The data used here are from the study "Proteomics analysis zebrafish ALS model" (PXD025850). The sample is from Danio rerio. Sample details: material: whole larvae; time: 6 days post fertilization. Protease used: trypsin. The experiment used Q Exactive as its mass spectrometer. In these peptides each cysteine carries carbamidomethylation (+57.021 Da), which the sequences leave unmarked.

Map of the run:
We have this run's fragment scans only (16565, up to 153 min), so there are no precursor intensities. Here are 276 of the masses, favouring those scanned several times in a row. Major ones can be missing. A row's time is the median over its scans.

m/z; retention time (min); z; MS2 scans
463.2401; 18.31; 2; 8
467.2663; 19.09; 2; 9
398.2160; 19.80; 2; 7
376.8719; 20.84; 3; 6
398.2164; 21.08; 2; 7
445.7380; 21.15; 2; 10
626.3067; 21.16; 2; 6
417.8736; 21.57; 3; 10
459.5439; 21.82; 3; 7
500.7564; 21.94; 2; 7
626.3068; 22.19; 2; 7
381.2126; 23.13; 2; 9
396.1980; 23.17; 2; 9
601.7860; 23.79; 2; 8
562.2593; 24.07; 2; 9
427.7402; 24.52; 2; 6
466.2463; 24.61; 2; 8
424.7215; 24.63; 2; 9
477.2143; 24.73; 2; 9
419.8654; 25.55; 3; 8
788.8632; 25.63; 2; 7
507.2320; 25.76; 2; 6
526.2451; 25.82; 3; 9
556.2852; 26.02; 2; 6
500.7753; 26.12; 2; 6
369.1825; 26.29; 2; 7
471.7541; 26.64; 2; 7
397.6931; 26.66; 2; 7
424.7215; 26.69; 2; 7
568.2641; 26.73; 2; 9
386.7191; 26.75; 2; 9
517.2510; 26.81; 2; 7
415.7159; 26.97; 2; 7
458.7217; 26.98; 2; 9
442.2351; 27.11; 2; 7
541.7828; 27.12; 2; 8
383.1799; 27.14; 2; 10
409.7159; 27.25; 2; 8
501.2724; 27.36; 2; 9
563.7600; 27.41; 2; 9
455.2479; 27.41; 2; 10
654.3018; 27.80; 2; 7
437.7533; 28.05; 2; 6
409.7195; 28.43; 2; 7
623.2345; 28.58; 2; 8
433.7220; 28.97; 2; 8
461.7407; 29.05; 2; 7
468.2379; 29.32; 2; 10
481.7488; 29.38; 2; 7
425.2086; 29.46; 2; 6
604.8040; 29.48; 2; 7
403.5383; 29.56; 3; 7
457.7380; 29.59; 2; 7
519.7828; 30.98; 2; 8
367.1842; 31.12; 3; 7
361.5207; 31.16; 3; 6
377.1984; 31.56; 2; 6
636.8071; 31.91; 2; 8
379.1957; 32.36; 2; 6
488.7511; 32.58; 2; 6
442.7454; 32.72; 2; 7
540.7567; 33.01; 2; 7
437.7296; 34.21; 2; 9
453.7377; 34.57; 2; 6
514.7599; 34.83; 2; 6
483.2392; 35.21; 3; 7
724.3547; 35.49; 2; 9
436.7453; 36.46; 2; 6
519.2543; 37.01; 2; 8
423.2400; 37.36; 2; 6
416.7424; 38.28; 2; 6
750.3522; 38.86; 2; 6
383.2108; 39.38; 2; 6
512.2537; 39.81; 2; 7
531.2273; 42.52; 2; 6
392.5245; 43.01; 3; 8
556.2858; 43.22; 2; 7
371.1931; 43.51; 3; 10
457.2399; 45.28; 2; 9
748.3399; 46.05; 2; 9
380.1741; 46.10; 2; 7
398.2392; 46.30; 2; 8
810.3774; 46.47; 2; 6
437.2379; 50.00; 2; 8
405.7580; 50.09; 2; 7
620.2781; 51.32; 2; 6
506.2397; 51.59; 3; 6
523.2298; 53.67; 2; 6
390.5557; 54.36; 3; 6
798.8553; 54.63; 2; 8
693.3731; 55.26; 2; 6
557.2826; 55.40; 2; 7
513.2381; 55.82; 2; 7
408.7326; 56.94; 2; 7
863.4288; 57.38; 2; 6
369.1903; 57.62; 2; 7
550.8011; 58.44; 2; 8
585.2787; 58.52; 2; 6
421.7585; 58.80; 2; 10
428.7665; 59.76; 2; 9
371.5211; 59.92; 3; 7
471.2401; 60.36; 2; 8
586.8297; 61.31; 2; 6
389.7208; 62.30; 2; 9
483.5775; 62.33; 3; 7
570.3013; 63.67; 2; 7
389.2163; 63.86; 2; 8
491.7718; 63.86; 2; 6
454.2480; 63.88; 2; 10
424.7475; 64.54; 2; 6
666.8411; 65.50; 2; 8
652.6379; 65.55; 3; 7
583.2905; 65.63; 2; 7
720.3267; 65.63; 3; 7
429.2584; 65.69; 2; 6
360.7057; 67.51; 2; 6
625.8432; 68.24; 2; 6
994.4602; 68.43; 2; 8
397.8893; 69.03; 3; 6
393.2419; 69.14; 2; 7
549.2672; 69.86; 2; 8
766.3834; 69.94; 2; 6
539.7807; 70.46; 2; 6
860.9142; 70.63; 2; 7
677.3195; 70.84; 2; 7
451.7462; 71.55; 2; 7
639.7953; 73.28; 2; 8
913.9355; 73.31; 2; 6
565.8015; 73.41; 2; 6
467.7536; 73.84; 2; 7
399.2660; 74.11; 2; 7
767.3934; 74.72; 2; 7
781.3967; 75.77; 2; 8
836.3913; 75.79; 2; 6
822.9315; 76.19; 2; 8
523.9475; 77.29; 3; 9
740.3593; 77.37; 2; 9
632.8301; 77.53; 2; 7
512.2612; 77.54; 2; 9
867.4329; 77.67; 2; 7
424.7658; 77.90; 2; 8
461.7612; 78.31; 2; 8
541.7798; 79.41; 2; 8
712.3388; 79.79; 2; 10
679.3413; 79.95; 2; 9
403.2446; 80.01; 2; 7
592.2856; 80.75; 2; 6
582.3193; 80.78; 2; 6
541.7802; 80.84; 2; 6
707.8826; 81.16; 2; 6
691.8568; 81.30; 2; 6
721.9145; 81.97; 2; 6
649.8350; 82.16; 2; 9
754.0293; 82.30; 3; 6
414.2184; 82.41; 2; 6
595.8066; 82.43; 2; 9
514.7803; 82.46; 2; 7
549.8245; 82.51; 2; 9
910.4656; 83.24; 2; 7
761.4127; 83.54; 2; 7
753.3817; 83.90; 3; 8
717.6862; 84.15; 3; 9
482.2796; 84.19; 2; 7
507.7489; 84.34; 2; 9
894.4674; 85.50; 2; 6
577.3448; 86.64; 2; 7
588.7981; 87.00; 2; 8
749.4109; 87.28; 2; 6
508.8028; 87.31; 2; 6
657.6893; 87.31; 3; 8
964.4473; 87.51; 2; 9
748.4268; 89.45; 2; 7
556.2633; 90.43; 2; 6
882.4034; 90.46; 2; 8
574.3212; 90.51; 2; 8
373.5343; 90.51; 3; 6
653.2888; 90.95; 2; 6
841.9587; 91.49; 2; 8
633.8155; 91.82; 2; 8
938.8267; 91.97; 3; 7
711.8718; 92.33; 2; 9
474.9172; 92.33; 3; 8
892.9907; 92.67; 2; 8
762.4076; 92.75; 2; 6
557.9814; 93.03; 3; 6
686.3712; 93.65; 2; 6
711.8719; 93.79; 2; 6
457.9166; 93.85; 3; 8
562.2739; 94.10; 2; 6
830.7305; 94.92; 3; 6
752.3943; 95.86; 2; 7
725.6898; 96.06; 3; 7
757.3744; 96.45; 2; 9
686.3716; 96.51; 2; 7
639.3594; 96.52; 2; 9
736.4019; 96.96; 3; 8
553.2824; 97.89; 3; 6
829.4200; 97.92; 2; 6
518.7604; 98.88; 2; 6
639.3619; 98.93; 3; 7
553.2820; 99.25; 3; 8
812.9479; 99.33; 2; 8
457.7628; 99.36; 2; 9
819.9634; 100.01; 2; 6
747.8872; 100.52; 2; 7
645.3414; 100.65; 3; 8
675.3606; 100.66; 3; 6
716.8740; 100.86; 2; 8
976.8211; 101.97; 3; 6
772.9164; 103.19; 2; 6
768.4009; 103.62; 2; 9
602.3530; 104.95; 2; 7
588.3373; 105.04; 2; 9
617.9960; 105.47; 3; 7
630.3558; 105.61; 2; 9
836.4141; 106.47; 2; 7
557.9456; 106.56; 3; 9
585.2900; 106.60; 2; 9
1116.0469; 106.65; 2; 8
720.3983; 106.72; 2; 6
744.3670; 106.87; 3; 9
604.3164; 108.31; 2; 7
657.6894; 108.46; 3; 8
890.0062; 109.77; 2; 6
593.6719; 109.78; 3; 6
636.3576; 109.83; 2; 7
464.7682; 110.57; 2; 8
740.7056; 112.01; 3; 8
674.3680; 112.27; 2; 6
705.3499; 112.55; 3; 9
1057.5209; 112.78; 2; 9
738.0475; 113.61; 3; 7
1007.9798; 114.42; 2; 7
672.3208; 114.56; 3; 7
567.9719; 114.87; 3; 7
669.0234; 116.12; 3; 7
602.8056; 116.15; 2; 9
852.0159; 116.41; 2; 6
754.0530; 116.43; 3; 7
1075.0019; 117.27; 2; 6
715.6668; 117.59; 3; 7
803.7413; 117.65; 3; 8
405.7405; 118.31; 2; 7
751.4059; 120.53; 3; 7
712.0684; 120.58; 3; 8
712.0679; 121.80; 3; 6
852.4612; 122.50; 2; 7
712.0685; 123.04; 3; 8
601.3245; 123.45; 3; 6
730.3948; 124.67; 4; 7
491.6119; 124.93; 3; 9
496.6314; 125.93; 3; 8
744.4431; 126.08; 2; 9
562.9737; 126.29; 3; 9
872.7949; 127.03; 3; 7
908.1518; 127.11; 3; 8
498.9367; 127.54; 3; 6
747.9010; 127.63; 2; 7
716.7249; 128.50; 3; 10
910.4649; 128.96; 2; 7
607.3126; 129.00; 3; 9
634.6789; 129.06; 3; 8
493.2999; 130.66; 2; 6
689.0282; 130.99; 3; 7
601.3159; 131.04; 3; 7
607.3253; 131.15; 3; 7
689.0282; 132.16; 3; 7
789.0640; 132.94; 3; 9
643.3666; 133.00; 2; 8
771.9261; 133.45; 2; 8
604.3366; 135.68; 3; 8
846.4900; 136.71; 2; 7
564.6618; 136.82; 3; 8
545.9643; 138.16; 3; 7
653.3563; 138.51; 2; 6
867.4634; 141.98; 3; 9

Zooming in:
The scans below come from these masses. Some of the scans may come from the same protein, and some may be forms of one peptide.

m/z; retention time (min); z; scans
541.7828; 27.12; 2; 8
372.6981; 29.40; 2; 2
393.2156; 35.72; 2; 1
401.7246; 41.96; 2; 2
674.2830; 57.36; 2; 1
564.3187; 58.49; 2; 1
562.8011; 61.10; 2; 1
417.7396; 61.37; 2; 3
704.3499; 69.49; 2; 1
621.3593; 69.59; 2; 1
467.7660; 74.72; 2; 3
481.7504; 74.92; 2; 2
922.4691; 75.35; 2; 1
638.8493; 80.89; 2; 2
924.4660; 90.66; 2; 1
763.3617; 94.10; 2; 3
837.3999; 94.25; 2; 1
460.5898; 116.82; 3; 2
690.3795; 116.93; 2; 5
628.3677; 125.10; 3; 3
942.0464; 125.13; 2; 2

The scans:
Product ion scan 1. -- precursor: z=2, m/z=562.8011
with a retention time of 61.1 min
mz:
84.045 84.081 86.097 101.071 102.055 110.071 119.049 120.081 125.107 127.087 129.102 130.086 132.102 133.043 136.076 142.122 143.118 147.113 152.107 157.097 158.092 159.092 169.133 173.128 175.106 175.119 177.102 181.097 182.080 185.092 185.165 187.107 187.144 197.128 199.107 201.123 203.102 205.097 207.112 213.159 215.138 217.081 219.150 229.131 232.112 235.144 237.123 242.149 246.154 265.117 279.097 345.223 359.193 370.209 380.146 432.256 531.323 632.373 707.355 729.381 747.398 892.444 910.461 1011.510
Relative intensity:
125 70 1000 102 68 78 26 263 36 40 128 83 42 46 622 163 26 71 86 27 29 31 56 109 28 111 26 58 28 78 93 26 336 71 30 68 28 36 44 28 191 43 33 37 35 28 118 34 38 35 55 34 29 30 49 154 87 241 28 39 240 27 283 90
Best match: LTYDTVSVAR
Estimated probability: 99%
Close rivals: none
From: IgGFc-binding protein (si:dkey-65b12.6, A0A8M6YYG1)
Matched peaks: 86.097 (imm(L/I)) | 136.076 (imm(Y)) | 158.092 (y1-17) | 173.128 (internal TV-28) | 175.119 (y1) | 187.107 (internal VS) | 187.144 (a2) | 197.128 (b2-18) | 201.123 (internal TV) | 215.138 (b2) | 217.081 (internal DT) | 229.131 (y2-17) | 237.123 (internal TY-28) | 246.154 (y2) | 265.117 (internal TY) | 279.097 (internal YD) | 345.223 (y3) | 380.146 (internal TYD) | 432.256 (y4) | 531.323 (y5) | 632.373 (y6) | 729.381 (y7-18) | 747.398 (y7) | 892.444 (y8-18) | 910.461 (y8) | 1011.510 (y9)

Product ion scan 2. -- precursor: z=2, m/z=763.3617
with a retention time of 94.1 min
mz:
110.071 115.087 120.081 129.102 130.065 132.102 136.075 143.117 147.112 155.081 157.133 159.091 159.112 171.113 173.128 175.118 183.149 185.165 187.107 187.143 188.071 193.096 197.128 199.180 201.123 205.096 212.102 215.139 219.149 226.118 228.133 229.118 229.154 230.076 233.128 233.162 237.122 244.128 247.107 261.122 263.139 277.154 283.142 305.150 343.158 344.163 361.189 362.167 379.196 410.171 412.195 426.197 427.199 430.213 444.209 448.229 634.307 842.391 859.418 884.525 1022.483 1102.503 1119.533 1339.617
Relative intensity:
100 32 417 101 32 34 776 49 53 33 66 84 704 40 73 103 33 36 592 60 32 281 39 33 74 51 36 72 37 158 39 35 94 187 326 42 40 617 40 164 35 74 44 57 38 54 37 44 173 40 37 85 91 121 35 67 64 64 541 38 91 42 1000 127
Best match: SVGYPYPQWSWR
Estimated probability: 99%
Close rivals: none
From: Neuroplastin (nptna, A0AB32TFA1)
Matched peaks: 136.075 (imm(Y)) | 159.091 (imm(W)) | 159.112 (a2) | 175.118 (y1) | 187.107 (b2) | 226.118 (b3-18) | 233.128 (internal YP-28) | 244.128 (b3) | 261.122 (internal YP) | 412.195 (internal PQW) | 430.213 (y6^2) | 448.229 (y3) | 634.307 (y4) | 842.391 (y6-17) | 859.418 (y6) | 1022.483 (y7) | 1102.503 (y8-17) | 1119.533 (y8) | 1339.617 (y10)

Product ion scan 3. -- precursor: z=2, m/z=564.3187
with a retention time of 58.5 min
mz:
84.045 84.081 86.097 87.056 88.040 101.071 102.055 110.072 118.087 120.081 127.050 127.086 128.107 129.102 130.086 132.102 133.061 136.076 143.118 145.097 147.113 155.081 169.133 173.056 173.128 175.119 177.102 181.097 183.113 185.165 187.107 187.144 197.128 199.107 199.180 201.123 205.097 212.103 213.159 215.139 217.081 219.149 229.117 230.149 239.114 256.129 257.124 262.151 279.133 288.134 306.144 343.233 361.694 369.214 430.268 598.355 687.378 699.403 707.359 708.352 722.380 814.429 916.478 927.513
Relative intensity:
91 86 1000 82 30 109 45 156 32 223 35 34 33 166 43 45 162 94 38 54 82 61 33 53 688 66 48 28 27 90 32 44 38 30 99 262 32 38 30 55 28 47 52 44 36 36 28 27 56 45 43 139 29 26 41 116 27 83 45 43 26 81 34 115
Best match: TVIDTPASPVK
Estimated probability: 99%
Close rivals: none
From: Sciellin isoform X1 (scel, A0ACD6B653)
Matched peaks: 84.081 (imm(K-17)) | 86.097 (imm(L/I)) | 88.040 (imm(D)) | 129.102 (y1-18) | 130.086 (y1-17) | 147.113 (y1) | 169.133 (internal PV-28) | 173.128 (a2) | 181.097 (internal TP-18) | 183.113 (b2-18) | 185.165 (internal VI-28) | 197.128 (internal PV) | 199.107 (internal TP) | 201.123 (b2) | 213.159 (internal VI) | 217.081 (internal DT) | 229.117 (internal ID) | 256.129 (internal PAS) | 343.233 (y3) | 430.268 (y4) | 598.355 (y6) | 699.403 (y7) | 814.429 (y8) | 927.513 (y9)

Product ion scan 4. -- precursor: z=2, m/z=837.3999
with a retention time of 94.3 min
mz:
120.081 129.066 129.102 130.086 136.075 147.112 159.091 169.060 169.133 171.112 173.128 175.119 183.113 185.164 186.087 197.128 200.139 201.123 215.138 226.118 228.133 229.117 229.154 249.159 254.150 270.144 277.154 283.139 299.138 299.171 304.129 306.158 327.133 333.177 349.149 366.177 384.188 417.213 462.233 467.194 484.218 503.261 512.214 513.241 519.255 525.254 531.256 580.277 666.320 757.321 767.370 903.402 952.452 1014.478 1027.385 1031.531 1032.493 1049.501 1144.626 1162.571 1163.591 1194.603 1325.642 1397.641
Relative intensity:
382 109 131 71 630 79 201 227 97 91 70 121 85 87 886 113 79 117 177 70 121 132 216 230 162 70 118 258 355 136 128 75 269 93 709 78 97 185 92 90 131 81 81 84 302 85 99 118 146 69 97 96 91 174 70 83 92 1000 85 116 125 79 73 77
Best match: GQYYLPGQTFWGEK
Estimated probability: 99%
Close rivals: none
From: IgGFc-binding protein (si:dkey-65b12.6, A0A8M6YYG1)
Matched peaks: 120.081 (imm(F)) | 129.102 (y1-18) | 130.086 (y1-17) | 136.075 (imm(Y)) | 147.112 (y1) | 159.091 (imm(W)) | 169.060 (b2-17) | 186.087 (b2) | 249.159 (internal YL-28) | 277.154 (internal YL) | 283.139 (internal PGQ) | 299.138 (internal YY-28) | 327.133 (internal YY) | 333.177 (y3) | 349.149 (b3) | 384.188 (internal PGQT) | 484.218 (a4) | 512.214 (b4) | 519.255 (y4) | 525.254 (y9^2) | 531.256 (internal PGQTF) | 666.320 (y5) | 767.370 (y6) | 952.452 (y8) | 1049.501 (y9) | 1325.642 (y11)

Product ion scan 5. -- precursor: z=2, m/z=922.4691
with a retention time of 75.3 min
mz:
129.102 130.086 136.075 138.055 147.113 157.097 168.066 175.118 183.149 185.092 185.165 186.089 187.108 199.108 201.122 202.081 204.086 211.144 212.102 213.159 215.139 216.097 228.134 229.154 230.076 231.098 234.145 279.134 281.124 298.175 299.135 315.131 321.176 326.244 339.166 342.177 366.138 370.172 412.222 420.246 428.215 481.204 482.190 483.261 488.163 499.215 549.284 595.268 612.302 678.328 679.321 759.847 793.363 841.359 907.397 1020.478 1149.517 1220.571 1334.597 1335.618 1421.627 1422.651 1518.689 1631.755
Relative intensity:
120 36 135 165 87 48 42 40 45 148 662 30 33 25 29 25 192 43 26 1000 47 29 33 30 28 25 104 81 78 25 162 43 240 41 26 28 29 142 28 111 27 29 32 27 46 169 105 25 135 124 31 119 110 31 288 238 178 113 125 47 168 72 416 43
Best match: IVLPSNAEINDEEVSSK
Estimated probability: 99%
Close rivals: none
From: IgGFc-binding protein (si:dkey-65b12.6, A0A8M6YYG1)
Matched peaks: 129.102 (y1-18) | 130.086 (y1-17) | 147.113 (y1) | 157.097 (internal PS-28) | 183.149 (internal LP-28) | 185.092 (internal PS) | 185.165 (a2) | 186.089 (internal NA) | 187.108 (internal VS) | 202.081 (internal SN) | 211.144 (internal LP) | 213.159 (b2) | 228.134 (internal IN) | 230.076 (internal ND) | 234.145 (y2) | 281.124 (internal PSN-18) | 298.175 (internal LPS) | 299.135 (internal PSN) | 315.131 (internal NAE) | 321.176 (y3) | 326.244 (b3) | 370.172 (internal PSNA) | 420.246 (y4) | 428.215 (internal NAEI) | 488.163 (internal NDEE) | 499.215 (internal PSNAE) | 549.284 (y5) | 678.328 (y6) | 759.847 (y14^2) | 793.363 (y7) | 907.397 (y8) | 1020.478 (y9) | 1149.517 (y10) | 1220.571 (y11) | 1334.597 (y12) | 1421.627 (y13) | 1518.689 (y14) | 1631.755 (y15)

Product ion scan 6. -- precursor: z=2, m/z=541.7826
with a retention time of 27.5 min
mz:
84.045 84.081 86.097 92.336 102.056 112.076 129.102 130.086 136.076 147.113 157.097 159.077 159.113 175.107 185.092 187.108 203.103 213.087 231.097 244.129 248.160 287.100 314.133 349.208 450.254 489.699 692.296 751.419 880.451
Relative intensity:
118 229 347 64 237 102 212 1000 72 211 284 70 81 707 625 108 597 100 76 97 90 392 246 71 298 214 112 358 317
Best match: TTETTVTTTK
Estimated probability: 99%
Close rivals: none
From: Sciellin isoform X1 (scel, A0ACD6B653)
Matched peaks: 84.045 (imm(E-18)) | 84.081 (imm(K-17)) | 102.056 (imm(E)) | 129.102 (y1-18) | 130.086 (y1-17) | 147.113 (y1) | 175.107 (a2) | 185.092 (b2-18) | 203.103 (b2) | 213.087 (internal TE-18) | 231.097 (internal TE) | 248.160 (y2) | 314.133 (b3-18) | 349.208 (y3) | 450.254 (y4) | 751.419 (y7)

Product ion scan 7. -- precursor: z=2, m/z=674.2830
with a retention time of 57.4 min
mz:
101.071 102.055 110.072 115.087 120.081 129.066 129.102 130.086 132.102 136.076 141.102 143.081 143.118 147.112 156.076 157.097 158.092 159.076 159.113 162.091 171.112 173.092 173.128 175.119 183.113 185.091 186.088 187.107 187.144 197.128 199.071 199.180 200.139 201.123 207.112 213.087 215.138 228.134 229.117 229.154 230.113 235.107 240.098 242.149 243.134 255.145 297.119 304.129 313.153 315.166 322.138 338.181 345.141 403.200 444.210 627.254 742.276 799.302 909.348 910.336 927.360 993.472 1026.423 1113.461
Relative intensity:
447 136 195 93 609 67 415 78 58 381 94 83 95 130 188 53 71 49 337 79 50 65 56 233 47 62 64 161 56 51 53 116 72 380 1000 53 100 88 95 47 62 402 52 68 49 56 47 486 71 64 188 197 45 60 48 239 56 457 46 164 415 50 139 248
Best match: SFSVQGDCEYR
Estimated probability: 99%
Close rivals: none
From: IgGFc-binding protein (si:dkey-65b12.6, A0A8M6YYG1)
Matched peaks: 101.071 (imm(Q)) | 102.055 (imm(E)) | 120.081 (imm(F)) | 136.076 (imm(Y)) | 158.092 (y1-17) | 159.113 (internal SV-28) | 175.119 (y1) | 186.088 (internal QG) | 187.107 (internal SV) | 200.139 (internal VQ-28) | 207.112 (a2) | 228.134 (internal VQ) | 235.107 (b2) | 304.129 (b3-18) | 315.166 (internal SVQ) | 322.138 (b3) | 338.181 (y2) | 403.200 (b4-18) | 627.254 (y4) | 742.276 (y5) | 799.302 (y6) | 909.348 (y7-18) | 910.336 (y7-17) | 927.360 (y7) | 1026.423 (y8) | 1113.461 (y9)

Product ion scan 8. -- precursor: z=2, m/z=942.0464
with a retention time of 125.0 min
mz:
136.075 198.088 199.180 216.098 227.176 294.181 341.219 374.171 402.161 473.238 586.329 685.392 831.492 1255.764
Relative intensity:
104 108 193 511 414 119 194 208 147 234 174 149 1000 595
Best match: LLNTADPTLIPFEVLVK
Estimated probability: 90%
Close rivals: none
From: IgGFc-binding protein (si:dkey-65b12.6, A0A8M6YYG1)
Matched peaks: 198.088 (internal NT-18) | 199.180 (a2) | 216.098 (internal NT) | 227.176 (b2) | 341.219 (b3) | 374.171 (internal PFE) | 402.161 (internal NTAD) | 473.238 (internal PFEV) | 685.392 (internal PFEVLV) | 831.492 (y7) | 1255.764 (y11)

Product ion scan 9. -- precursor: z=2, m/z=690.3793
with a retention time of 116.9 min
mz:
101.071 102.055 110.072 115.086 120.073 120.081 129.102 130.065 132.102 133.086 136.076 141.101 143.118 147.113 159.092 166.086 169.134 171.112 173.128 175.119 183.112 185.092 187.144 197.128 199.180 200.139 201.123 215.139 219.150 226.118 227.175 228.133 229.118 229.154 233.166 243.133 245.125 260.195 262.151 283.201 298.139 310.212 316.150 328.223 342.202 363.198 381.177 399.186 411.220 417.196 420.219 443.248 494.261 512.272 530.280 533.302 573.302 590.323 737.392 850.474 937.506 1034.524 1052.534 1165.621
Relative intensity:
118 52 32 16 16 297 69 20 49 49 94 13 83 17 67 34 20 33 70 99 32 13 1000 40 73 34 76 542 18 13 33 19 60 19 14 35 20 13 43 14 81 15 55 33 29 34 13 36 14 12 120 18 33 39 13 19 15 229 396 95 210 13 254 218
Best match: TLLDSIFGIGTSR
Estimated probability: 99%
Close rivals: none
From: IgGFc-binding protein (si:dkey-65b12.6, A0A8M6YYG1)
Matched peaks: 120.081 (imm(F)) | 143.118 (internal GI-28) | 171.112 (internal GI) | 173.128 (internal SI-28) | 175.119 (y1) | 183.112 (internal SI-18) | 187.144 (a2) | 197.128 (b2-18) | 199.180 (internal LL-28) | 201.123 (internal SI) | 215.139 (b2) | 227.175 (internal LL) | 228.133 (internal GIG) | 229.118 (internal LD) | 245.125 (y2-17) | 262.151 (y2) | 298.139 (internal LDS-18) | 310.212 (b3-18) | 316.150 (internal LDS) | 328.223 (b3) | 342.202 (internal LLD) | 363.198 (y3) | 420.219 (y4) | 443.248 (b4) | 512.272 (b5-18) | 530.280 (b5) | 533.302 (y5) | 573.302 (y6-17) | 590.323 (y6) | 737.392 (y7) | 850.474 (y8) | 937.506 (y9) | 1034.524 (y10-18) | 1052.534 (y10) | 1165.621 (y11)

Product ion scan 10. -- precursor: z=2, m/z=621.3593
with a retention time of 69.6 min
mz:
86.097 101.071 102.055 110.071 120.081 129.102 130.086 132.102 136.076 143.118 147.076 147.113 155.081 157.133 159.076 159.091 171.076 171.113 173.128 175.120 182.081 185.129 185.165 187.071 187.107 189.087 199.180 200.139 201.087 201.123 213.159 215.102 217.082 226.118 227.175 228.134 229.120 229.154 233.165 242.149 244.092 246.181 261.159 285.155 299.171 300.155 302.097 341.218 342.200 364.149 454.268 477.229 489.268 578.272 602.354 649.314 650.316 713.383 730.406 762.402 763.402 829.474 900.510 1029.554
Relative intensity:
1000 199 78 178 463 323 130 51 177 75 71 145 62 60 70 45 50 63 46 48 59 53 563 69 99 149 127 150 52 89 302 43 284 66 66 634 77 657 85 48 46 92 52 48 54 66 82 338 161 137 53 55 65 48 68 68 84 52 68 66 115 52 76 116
Best match: LVEAVQIQDVK
Estimated probability: 99%
Close rivals: none
From: IgGFc-binding protein (si:dkey-65b12.6, A0A8M6YYG1)
Matched peaks: 86.097 (imm(L/I)) | 101.071 (imm(Q)) | 102.055 (imm(E)) | 129.102 (y1-18) | 130.086 (y1-17) | 147.113 (y1) | 185.165 (a2) | 213.159 (b2) | 229.154 (y2-17) | 246.181 (y2) | 299.171 (internal AVQ) | 300.155 (internal VEA) | 341.218 (internal VQI) | 342.200 (b3) | 489.268 (y4) | 602.354 (y5) | 713.383 (y6-17) | 730.406 (y6) | 829.474 (y7) | 900.510 (y8) | 1029.554 (y9)

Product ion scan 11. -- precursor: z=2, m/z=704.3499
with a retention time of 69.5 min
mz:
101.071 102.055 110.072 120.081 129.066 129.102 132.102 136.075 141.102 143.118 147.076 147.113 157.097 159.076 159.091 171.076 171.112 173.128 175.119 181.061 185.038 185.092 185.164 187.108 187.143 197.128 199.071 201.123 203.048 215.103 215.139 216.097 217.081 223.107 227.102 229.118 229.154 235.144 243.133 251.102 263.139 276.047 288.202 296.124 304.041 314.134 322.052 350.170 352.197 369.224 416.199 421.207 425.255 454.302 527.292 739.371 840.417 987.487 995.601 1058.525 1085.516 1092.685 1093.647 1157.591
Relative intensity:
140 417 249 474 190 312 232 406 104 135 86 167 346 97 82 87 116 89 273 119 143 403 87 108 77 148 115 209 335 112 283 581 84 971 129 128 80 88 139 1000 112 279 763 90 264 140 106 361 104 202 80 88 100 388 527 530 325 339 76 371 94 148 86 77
Best match: SYVAFTPDTGPPR
Estimated probability: 99%
Close rivals: none
From: IgGFc-binding protein (si:dkey-65b12.6, A0A8M6YYG1)
Matched peaks: 120.081 (imm(F)) | 136.075 (imm(Y)) | 143.118 (internal VA-28) | 159.076 (internal TG) | 171.112 (internal VA) | 175.119 (y1) | 199.071 (internal DT-18) | 217.081 (internal DT) | 223.107 (a2) | 235.144 (internal YV-28) | 251.102 (b2) | 263.139 (internal YV) | 296.124 (internal TPD-18) | 314.134 (internal TPD) | 350.170 (b3) | 352.197 (y3-17) | 369.224 (y3) | 421.207 (b4) | 527.292 (y5) | 739.371 (y7) | 840.417 (y8) | 987.487 (y9) | 1058.525 (y10) | 1157.591 (y11)

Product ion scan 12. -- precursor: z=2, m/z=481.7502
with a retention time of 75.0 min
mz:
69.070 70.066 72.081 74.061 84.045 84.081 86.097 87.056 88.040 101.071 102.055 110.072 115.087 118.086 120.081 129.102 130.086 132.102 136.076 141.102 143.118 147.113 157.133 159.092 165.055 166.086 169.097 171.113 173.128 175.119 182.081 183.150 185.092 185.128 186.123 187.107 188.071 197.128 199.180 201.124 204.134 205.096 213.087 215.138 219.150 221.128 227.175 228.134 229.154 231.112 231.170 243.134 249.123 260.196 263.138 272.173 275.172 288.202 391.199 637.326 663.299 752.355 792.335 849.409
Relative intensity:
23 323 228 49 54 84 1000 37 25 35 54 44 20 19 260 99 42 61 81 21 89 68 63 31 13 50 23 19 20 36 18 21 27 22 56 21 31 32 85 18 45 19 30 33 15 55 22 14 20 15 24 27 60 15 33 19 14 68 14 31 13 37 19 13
Best match: LPDSFDLR
Estimated probability: 80%
Close rivals: none
From: Cathepsin B (ctsbb, A4FUN3), if the peptide is right
Matched peaks: 70.066 (imm(P)) | 86.097 (imm(L/I)) | 88.040 (imm(D)) | 120.081 (imm(F)) | 175.119 (y1) | 183.150 (a2) | 185.092 (internal PD-28) | 213.087 (internal PD) | 288.202 (y2) | 637.326 (y5) | 752.355 (y6) | 849.409 (y7)

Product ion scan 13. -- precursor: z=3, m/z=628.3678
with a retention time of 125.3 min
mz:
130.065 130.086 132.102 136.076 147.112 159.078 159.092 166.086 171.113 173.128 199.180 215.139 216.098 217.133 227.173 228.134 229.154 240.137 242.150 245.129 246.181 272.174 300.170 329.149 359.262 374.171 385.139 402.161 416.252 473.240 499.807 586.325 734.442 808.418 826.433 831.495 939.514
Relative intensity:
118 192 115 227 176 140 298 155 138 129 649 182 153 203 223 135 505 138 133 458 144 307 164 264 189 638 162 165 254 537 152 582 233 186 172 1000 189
Best match: LLNTADPTLIPFEVLVK
Estimated probability: 99%
Close rivals: none
From: IgGFc-binding protein (si:dkey-65b12.6, A0A8M6YYG1)
Matched peaks: 130.086 (y1-17) | 147.112 (y1) | 199.180 (a2) | 215.139 (internal TL) | 216.098 (internal NT) | 217.133 (internal PF-28) | 227.173 (b2) | 228.134 (internal LN) | 229.154 (y2-17) | 245.129 (internal PF) | 246.181 (y2) | 359.262 (y3) | 374.171 (internal PFE) | 402.161 (internal NTAD) | 416.252 (y7^2) | 473.240 (internal PFEV) | 586.325 (internal PFEVL) | 734.442 (y6) | 808.418 (b8-18) | 826.433 (b8) | 831.495 (y7) | 939.514 (b9)

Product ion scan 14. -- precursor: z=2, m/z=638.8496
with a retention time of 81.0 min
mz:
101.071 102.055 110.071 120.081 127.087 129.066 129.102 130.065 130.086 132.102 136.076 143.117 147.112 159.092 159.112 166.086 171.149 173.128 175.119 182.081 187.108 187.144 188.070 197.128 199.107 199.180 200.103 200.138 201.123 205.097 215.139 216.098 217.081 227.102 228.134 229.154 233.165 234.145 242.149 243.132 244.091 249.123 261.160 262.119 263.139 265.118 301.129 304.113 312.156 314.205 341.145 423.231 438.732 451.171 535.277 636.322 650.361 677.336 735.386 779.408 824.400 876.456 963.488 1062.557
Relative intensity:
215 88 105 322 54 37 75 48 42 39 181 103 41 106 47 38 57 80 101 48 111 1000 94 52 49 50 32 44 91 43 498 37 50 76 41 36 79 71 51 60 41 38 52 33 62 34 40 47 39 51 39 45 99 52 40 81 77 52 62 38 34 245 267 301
Best match: TIVSPENITFR
Estimated probability: 99%
Close rivals: none
From: Acyl-protein thioesterase 2 isoform X1 (lypla2, A0AC58HXN1)
Matched peaks: 102.055 (imm(E)) | 120.081 (imm(F)) | 159.112 (internal VS-28) | 175.119 (y1) | 187.108 (internal VS) | 187.144 (a2) | 197.128 (b2-18) | 199.107 (internal PE-28) | 200.138 (internal NI-28) | 215.139 (b2) | 216.098 (internal EN-28) | 227.102 (internal PE) | 228.134 (internal NI) | 244.091 (internal EN) | 249.123 (internal TF) | 314.205 (b3) | 341.145 (internal PEN) | 423.231 (y3) | 438.732 (y7^2) | 650.361 (y5) | 779.408 (y6) | 876.456 (y7) | 963.488 (y8) | 1062.557 (y9)

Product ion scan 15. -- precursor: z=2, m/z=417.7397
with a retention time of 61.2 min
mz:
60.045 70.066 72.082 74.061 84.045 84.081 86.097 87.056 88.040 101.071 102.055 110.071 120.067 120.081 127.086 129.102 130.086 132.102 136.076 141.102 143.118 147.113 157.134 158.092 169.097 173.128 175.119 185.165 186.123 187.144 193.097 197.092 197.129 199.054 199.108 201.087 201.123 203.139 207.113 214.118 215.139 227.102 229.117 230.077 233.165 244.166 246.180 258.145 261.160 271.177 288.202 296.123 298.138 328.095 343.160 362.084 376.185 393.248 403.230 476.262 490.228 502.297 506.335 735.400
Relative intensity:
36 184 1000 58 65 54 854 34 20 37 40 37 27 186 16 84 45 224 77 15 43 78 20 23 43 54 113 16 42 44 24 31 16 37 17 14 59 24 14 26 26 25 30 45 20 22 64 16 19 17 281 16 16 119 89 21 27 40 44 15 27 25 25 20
Best match: VNDLFVK
Estimated probability: 99%
Close rivals: none
From: IgGFc-binding protein (si:dkey-65b12.6, A0A8M6YYG1)
Matched peaks: 72.082 (imm(V)) | 84.081 (imm(K-17)) | 86.097 (imm(L/I)) | 87.056 (imm(N)) | 88.040 (imm(D)) | 120.081 (imm(F)) | 129.102 (y1-18) | 130.086 (y1-17) | 147.113 (y1) | 186.123 (a2) | 197.092 (b2-17) | 201.123 (internal DL-28) | 214.118 (b2) | 229.117 (internal DL) | 230.077 (internal ND) | 233.165 (internal LF-28) | 246.180 (y2) | 261.160 (internal LF) | 343.160 (internal NDL) | 376.185 (internal DLF) | 393.248 (y3) | 490.228 (internal NDLF) | 506.335 (y4) | 735.400 (y6)

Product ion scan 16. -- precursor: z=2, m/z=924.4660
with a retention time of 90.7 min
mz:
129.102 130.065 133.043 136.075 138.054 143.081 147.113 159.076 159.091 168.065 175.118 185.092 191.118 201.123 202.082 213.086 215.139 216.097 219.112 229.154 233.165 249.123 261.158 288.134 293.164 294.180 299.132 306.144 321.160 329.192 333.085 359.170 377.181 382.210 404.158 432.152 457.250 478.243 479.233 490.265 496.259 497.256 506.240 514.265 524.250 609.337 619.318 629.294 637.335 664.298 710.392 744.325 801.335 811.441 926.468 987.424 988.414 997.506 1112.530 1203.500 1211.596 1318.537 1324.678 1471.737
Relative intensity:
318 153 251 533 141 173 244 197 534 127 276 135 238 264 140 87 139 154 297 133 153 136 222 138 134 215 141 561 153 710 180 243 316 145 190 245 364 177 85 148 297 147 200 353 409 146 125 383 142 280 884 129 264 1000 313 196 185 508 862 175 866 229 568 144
Best match: AFTGFIVDADTPGVQPGR
Estimated probability: 99%
Close rivals: none
From: Medium-chain specific acyl-CoA dehydrogenase, mitochondrial (acadm, A2CG95)
Matched peaks: 159.076 (internal TG) | 175.118 (y1) | 191.118 (a2) | 219.112 (b2) | 233.165 (internal FI-28) | 249.123 (internal FT) | 261.158 (internal FI) | 288.134 (internal FTG-18) | 306.144 (internal FTG) | 329.192 (y3) | 359.170 (b4-18) | 377.181 (b4) | 382.210 (internal PGVQ) | 457.250 (y4) | 506.240 (b5-18) | 524.250 (b5) | 609.337 (a6) | 619.318 (b6-18) | 637.335 (b6) | 710.392 (y7) | 811.441 (y8) | 926.468 (y9) | 997.506 (y10) | 1112.530 (y11) | 1211.596 (y12) | 1324.678 (y13) | 1471.737 (y14)

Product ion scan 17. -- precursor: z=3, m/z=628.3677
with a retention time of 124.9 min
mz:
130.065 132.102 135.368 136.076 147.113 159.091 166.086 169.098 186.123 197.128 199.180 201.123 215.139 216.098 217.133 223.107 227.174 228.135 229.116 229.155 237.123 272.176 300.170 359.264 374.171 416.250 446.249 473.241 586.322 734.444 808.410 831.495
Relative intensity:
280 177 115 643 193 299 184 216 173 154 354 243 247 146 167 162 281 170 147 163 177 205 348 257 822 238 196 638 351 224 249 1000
The same precursor as scan 13 and at about the same time. Recurring here: that scan's b2, y1, y3, y6, y7 and y7^2.
Best match: LLNTADPTLIPFEVLVK
Estimated probability: 90%
Close rivals: none
From: IgGFc-binding protein (si:dkey-65b12.6, A0A8M6YYG1)
Matched peaks: 147.113 (y1) | 199.180 (a2) | 227.174 (b2) | 229.155 (y2-17) | 359.264 (y3) | 374.171 (internal PFE) | 416.250 (y7^2) | 473.241 (internal PFEV) | 586.322 (internal PFEVL) | 734.444 (y6) | 808.410 (b8-18) | 831.495 (y7)

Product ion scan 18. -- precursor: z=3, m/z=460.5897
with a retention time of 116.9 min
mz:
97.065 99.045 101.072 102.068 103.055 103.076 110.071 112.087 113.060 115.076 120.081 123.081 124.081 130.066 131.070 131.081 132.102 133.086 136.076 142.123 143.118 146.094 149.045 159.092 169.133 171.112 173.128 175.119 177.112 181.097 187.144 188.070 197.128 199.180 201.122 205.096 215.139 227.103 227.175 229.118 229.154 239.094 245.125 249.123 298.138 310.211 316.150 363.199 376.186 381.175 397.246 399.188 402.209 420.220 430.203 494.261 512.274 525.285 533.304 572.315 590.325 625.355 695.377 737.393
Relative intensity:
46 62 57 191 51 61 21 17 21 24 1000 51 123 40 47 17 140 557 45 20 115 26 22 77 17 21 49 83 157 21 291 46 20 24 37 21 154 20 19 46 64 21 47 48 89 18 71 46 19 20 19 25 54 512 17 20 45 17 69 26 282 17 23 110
The same neutral mass as scan 9, at another charge and at about the same time. The peaks in common include that scan's b2, y1, y3, y4, y5, y6 and y7.
Best match: TLLDSIFGIGTSR
Estimated probability: 99%
Close rivals: none
From: IgGFc-binding protein (si:dkey-65b12.6, A0A8M6YYG1)
Matched peaks: 112.087 (imm(R-17)) | 120.081 (imm(F)) | 143.118 (internal GI-28) | 171.112 (internal GI) | 173.128 (internal SI-28) | 175.119 (y1) | 187.144 (a2) | 197.128 (b2-18) | 199.180 (internal LL-28) | 201.122 (internal SI) | 205.096 (internal FG) | 215.139 (b2) | 227.175 (internal LL) | 229.118 (internal LD) | 245.125 (y2-17) | 298.138 (internal LDS-18) | 310.211 (b3-18) | 316.150 (internal LDS) | 363.199 (y3) | 402.209 (y4-18) | 420.220 (y4) | 512.274 (b5-18) | 533.304 (y5) | 572.315 (y6-18) | 590.325 (y6) | 625.355 (b6-18) | 737.393 (y7)

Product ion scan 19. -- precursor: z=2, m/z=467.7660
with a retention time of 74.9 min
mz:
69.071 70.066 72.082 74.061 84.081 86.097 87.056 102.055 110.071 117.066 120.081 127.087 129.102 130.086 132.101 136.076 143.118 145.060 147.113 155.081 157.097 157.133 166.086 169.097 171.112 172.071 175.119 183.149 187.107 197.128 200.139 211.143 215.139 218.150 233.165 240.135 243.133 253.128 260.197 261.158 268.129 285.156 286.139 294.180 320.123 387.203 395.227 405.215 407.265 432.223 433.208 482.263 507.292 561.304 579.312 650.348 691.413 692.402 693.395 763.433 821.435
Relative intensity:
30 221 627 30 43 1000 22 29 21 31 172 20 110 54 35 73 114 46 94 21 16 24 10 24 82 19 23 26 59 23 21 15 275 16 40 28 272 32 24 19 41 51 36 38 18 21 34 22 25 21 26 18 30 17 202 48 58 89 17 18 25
Best match: IEIPSTFK
Estimated probability: 99%
Close rivals: none
From: IgGFc-binding protein (si:dkey-65b12.6, A0A8M6YYG1)
Matched peaks: 70.066 (imm(P)) | 74.061 (imm(T)) | 84.081 (imm(K-17)) | 86.097 (imm(L/I)) | 102.055 (imm(E)) | 120.081 (imm(F)) | 129.102 (y1-18) | 130.086 (y1-17) | 147.113 (y1) | 183.149 (internal IP-28) | 211.143 (internal IP) | 215.139 (a2) | 243.133 (b2) | 268.129 (internal PST-18) | 286.139 (internal PST) | 294.180 (y2) | 395.227 (y3) | 433.208 (internal PSTF) | 482.263 (y4) | 561.304 (y5-18) | 579.312 (y5) | 692.402 (y6) | 821.435 (y7)

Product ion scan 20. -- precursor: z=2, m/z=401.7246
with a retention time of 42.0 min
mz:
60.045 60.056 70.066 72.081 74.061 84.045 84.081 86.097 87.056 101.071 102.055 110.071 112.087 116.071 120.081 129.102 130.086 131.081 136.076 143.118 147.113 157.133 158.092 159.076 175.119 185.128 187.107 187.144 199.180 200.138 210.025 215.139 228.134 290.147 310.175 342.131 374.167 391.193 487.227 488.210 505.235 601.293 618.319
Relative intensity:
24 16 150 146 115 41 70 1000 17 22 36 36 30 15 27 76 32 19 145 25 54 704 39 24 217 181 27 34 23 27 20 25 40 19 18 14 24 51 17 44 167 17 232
Best match: AILNTDR
Estimated probability: 90%
Close rivals: none
From: Profilin (pfn1, E7F0A1)
Matched peaks: 74.061 (imm(T)) | 86.097 (imm(L/I)) | 87.056 (imm(N)) | 112.087 (imm(R-17)) | 157.133 (a2) | 158.092 (y1-17) | 175.119 (y1) | 185.128 (b2) | 200.138 (internal LN-28) | 228.134 (internal LN) | 290.147 (y2) | 374.167 (y3-17) | 391.193 (y3) | 487.227 (y4-18) | 488.210 (y4-17) | 505.235 (y4) | 601.293 (y5-17) | 618.319 (y5)

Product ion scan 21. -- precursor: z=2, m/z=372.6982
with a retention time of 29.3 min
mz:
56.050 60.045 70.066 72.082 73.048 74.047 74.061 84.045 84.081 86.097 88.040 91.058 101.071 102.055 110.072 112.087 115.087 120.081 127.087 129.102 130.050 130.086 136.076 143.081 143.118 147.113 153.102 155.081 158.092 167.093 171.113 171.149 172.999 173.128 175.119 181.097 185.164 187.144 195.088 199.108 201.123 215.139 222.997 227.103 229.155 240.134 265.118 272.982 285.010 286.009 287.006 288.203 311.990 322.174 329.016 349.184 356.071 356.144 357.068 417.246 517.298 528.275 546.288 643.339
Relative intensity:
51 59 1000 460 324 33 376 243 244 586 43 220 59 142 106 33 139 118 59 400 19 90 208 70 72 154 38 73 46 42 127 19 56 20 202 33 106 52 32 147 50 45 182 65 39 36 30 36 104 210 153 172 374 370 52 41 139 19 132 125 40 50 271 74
Best match: TPEAAQK
Estimated probability: 60%
Close rivals: none
From: Probable RNA-binding protein 19 (rbm19, F1QF98), if the peptide is right
Matched peaks: 70.066 (imm(P)) | 74.061 (a1) | 84.045 (imm(E-18)) | 84.081 (imm(K-17)) | 101.071 (imm(Q)) | 102.055 (imm(E)) | 129.102 (y1-18) | 130.086 (y1-17) | 147.113 (y1) | 171.113 (a2) | 181.097 (b2-18) | 199.108 (b2) | 322.174 (y6^2) | 417.246 (y4) | 528.275 (y5-18) | 546.288 (y5) | 643.339 (y6)

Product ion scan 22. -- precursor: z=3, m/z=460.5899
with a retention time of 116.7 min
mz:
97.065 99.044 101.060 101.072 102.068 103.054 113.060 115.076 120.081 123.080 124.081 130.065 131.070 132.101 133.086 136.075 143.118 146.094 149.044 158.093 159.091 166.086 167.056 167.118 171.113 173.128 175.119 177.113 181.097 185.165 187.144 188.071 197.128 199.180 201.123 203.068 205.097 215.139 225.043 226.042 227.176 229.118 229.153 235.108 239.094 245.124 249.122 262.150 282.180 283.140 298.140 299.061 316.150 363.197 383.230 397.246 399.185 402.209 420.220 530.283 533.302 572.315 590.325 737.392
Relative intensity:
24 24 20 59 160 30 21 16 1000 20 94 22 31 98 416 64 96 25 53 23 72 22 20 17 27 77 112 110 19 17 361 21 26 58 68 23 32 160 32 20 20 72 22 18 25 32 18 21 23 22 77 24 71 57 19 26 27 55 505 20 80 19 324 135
The same precursor as scan 18 and at about the same time. Shared peaks include scan 18's b2, y1, y3, y4, y5, y6 and y7.
Best match: TLLDSIFGIGTSR
Estimated probability: 99%
Close rivals: none
From: IgGFc-binding protein (si:dkey-65b12.6, A0A8M6YYG1)
Matched peaks: 120.081 (imm(F)) | 143.118 (internal GI-28) | 158.093 (y1-17) | 171.113 (internal GI) | 173.128 (internal SI-28) | 175.119 (y1) | 187.144 (a2) | 197.128 (b2-18) | 199.180 (internal LL-28) | 201.123 (internal SI) | 203.068 (internal DS) | 205.097 (internal FG) | 215.139 (b2) | 227.176 (internal LL) | 229.118 (internal LD) | 245.124 (y2-17) | 262.150 (y2) | 298.140 (internal LDS-18) | 316.150 (internal LDS) | 363.197 (y3) | 402.209 (y4-18) | 420.220 (y4) | 530.283 (b5) | 533.302 (y5) | 572.315 (y6-18) | 590.325 (y6) | 737.392 (y7)

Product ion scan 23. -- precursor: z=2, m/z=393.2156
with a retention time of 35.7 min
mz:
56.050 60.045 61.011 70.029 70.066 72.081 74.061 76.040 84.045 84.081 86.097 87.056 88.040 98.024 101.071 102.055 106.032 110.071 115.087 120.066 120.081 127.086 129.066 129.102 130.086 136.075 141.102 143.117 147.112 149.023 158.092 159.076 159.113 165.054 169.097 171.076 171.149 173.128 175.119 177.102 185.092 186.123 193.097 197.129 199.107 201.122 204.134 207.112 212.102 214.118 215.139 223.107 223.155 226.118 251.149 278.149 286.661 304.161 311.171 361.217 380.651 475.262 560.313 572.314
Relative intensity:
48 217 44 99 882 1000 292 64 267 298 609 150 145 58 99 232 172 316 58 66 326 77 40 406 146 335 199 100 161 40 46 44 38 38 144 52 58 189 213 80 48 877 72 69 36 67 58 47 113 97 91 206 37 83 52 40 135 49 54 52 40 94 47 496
Best match: NVPNVSR
Estimated probability: 90%
Close rivals: none
From: Protein PRRC1 (prrc1, Q5XJA3)
Matched peaks: 60.045 (imm(S)) | 70.066 (imm(P)) | 72.081 (imm(V)) | 87.056 (a1) | 158.092 (y1-17) | 175.119 (y1) | 186.123 (a2) | 214.118 (b2) | 278.149 (y5-17^2) | 286.661 (y5^2) | 311.171 (b3) | 361.217 (y3) | 475.262 (y4) | 572.314 (y5)

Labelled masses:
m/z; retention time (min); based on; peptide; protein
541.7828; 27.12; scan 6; TTETTVTTTK; scel
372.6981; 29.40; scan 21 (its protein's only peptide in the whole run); TPEAAQK (uncertain); rbm19, if the peptide is right (rests on one peptide)
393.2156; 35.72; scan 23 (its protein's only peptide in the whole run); NVPNVSR; prrc1 (rests on one peptide)
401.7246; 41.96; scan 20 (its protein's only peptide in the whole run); AILNTDR; pfn1 (rests on one peptide)
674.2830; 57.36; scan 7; SFSVQGDCEYR; si:dkey-65b12.6
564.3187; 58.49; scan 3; TVIDTPASPVK; scel
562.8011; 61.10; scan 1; LTYDTVSVAR; si:dkey-65b12.6
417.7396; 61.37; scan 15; VNDLFVK; si:dkey-65b12.6
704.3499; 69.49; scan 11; SYVAFTPDTGPPR; si:dkey-65b12.6
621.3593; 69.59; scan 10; LVEAVQIQDVK; si:dkey-65b12.6
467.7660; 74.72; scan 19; IEIPSTFK; si:dkey-65b12.6
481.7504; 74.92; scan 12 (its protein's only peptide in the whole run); LPDSFDLR (uncertain); ctsbb, if the peptide is right (rests on one peptide)
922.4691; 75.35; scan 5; IVLPSNAEINDEEVSSK; si:dkey-65b12.6
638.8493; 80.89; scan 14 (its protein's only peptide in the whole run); TIVSPENITFR; lypla2 (rests on one peptide)
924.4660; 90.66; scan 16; AFTGFIVDADTPGVQPGR; acadm
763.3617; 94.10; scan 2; SVGYPYPQWSWR; nptna
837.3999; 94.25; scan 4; GQYYLPGQTFWGEK; si:dkey-65b12.6
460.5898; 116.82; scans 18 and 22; TLLDSIFGIGTSR; si:dkey-65b12.6
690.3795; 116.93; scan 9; TLLDSIFGIGTSR; si:dkey-65b12.6
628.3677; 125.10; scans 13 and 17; LLNTADPTLIPFEVLVK; si:dkey-65b12.6
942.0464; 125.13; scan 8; LLNTADPTLIPFEVLVK; si:dkey-65b12.6

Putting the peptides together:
- Scans 1, 4, 5, 7, 8, 9, 10, 11, 13, 15, 17, 18, 19 and 22: 10 peptides of IgGFc-binding protein (si:dkey-65b12.6, A0A8M6YYG1). These scans cover residues 78-94, 130-142, 167-179, 869-885, 1248-1258, 1346-1363, 1811-1817, 2148-2158 and 2560-2573 of its 4571 residues.
- Scans 3 and 6: 2 peptides of Sciellin isoform X1 (scel, A0ACD6B653). These scans cover residues 141-150 and 266-276 of its 612 residues.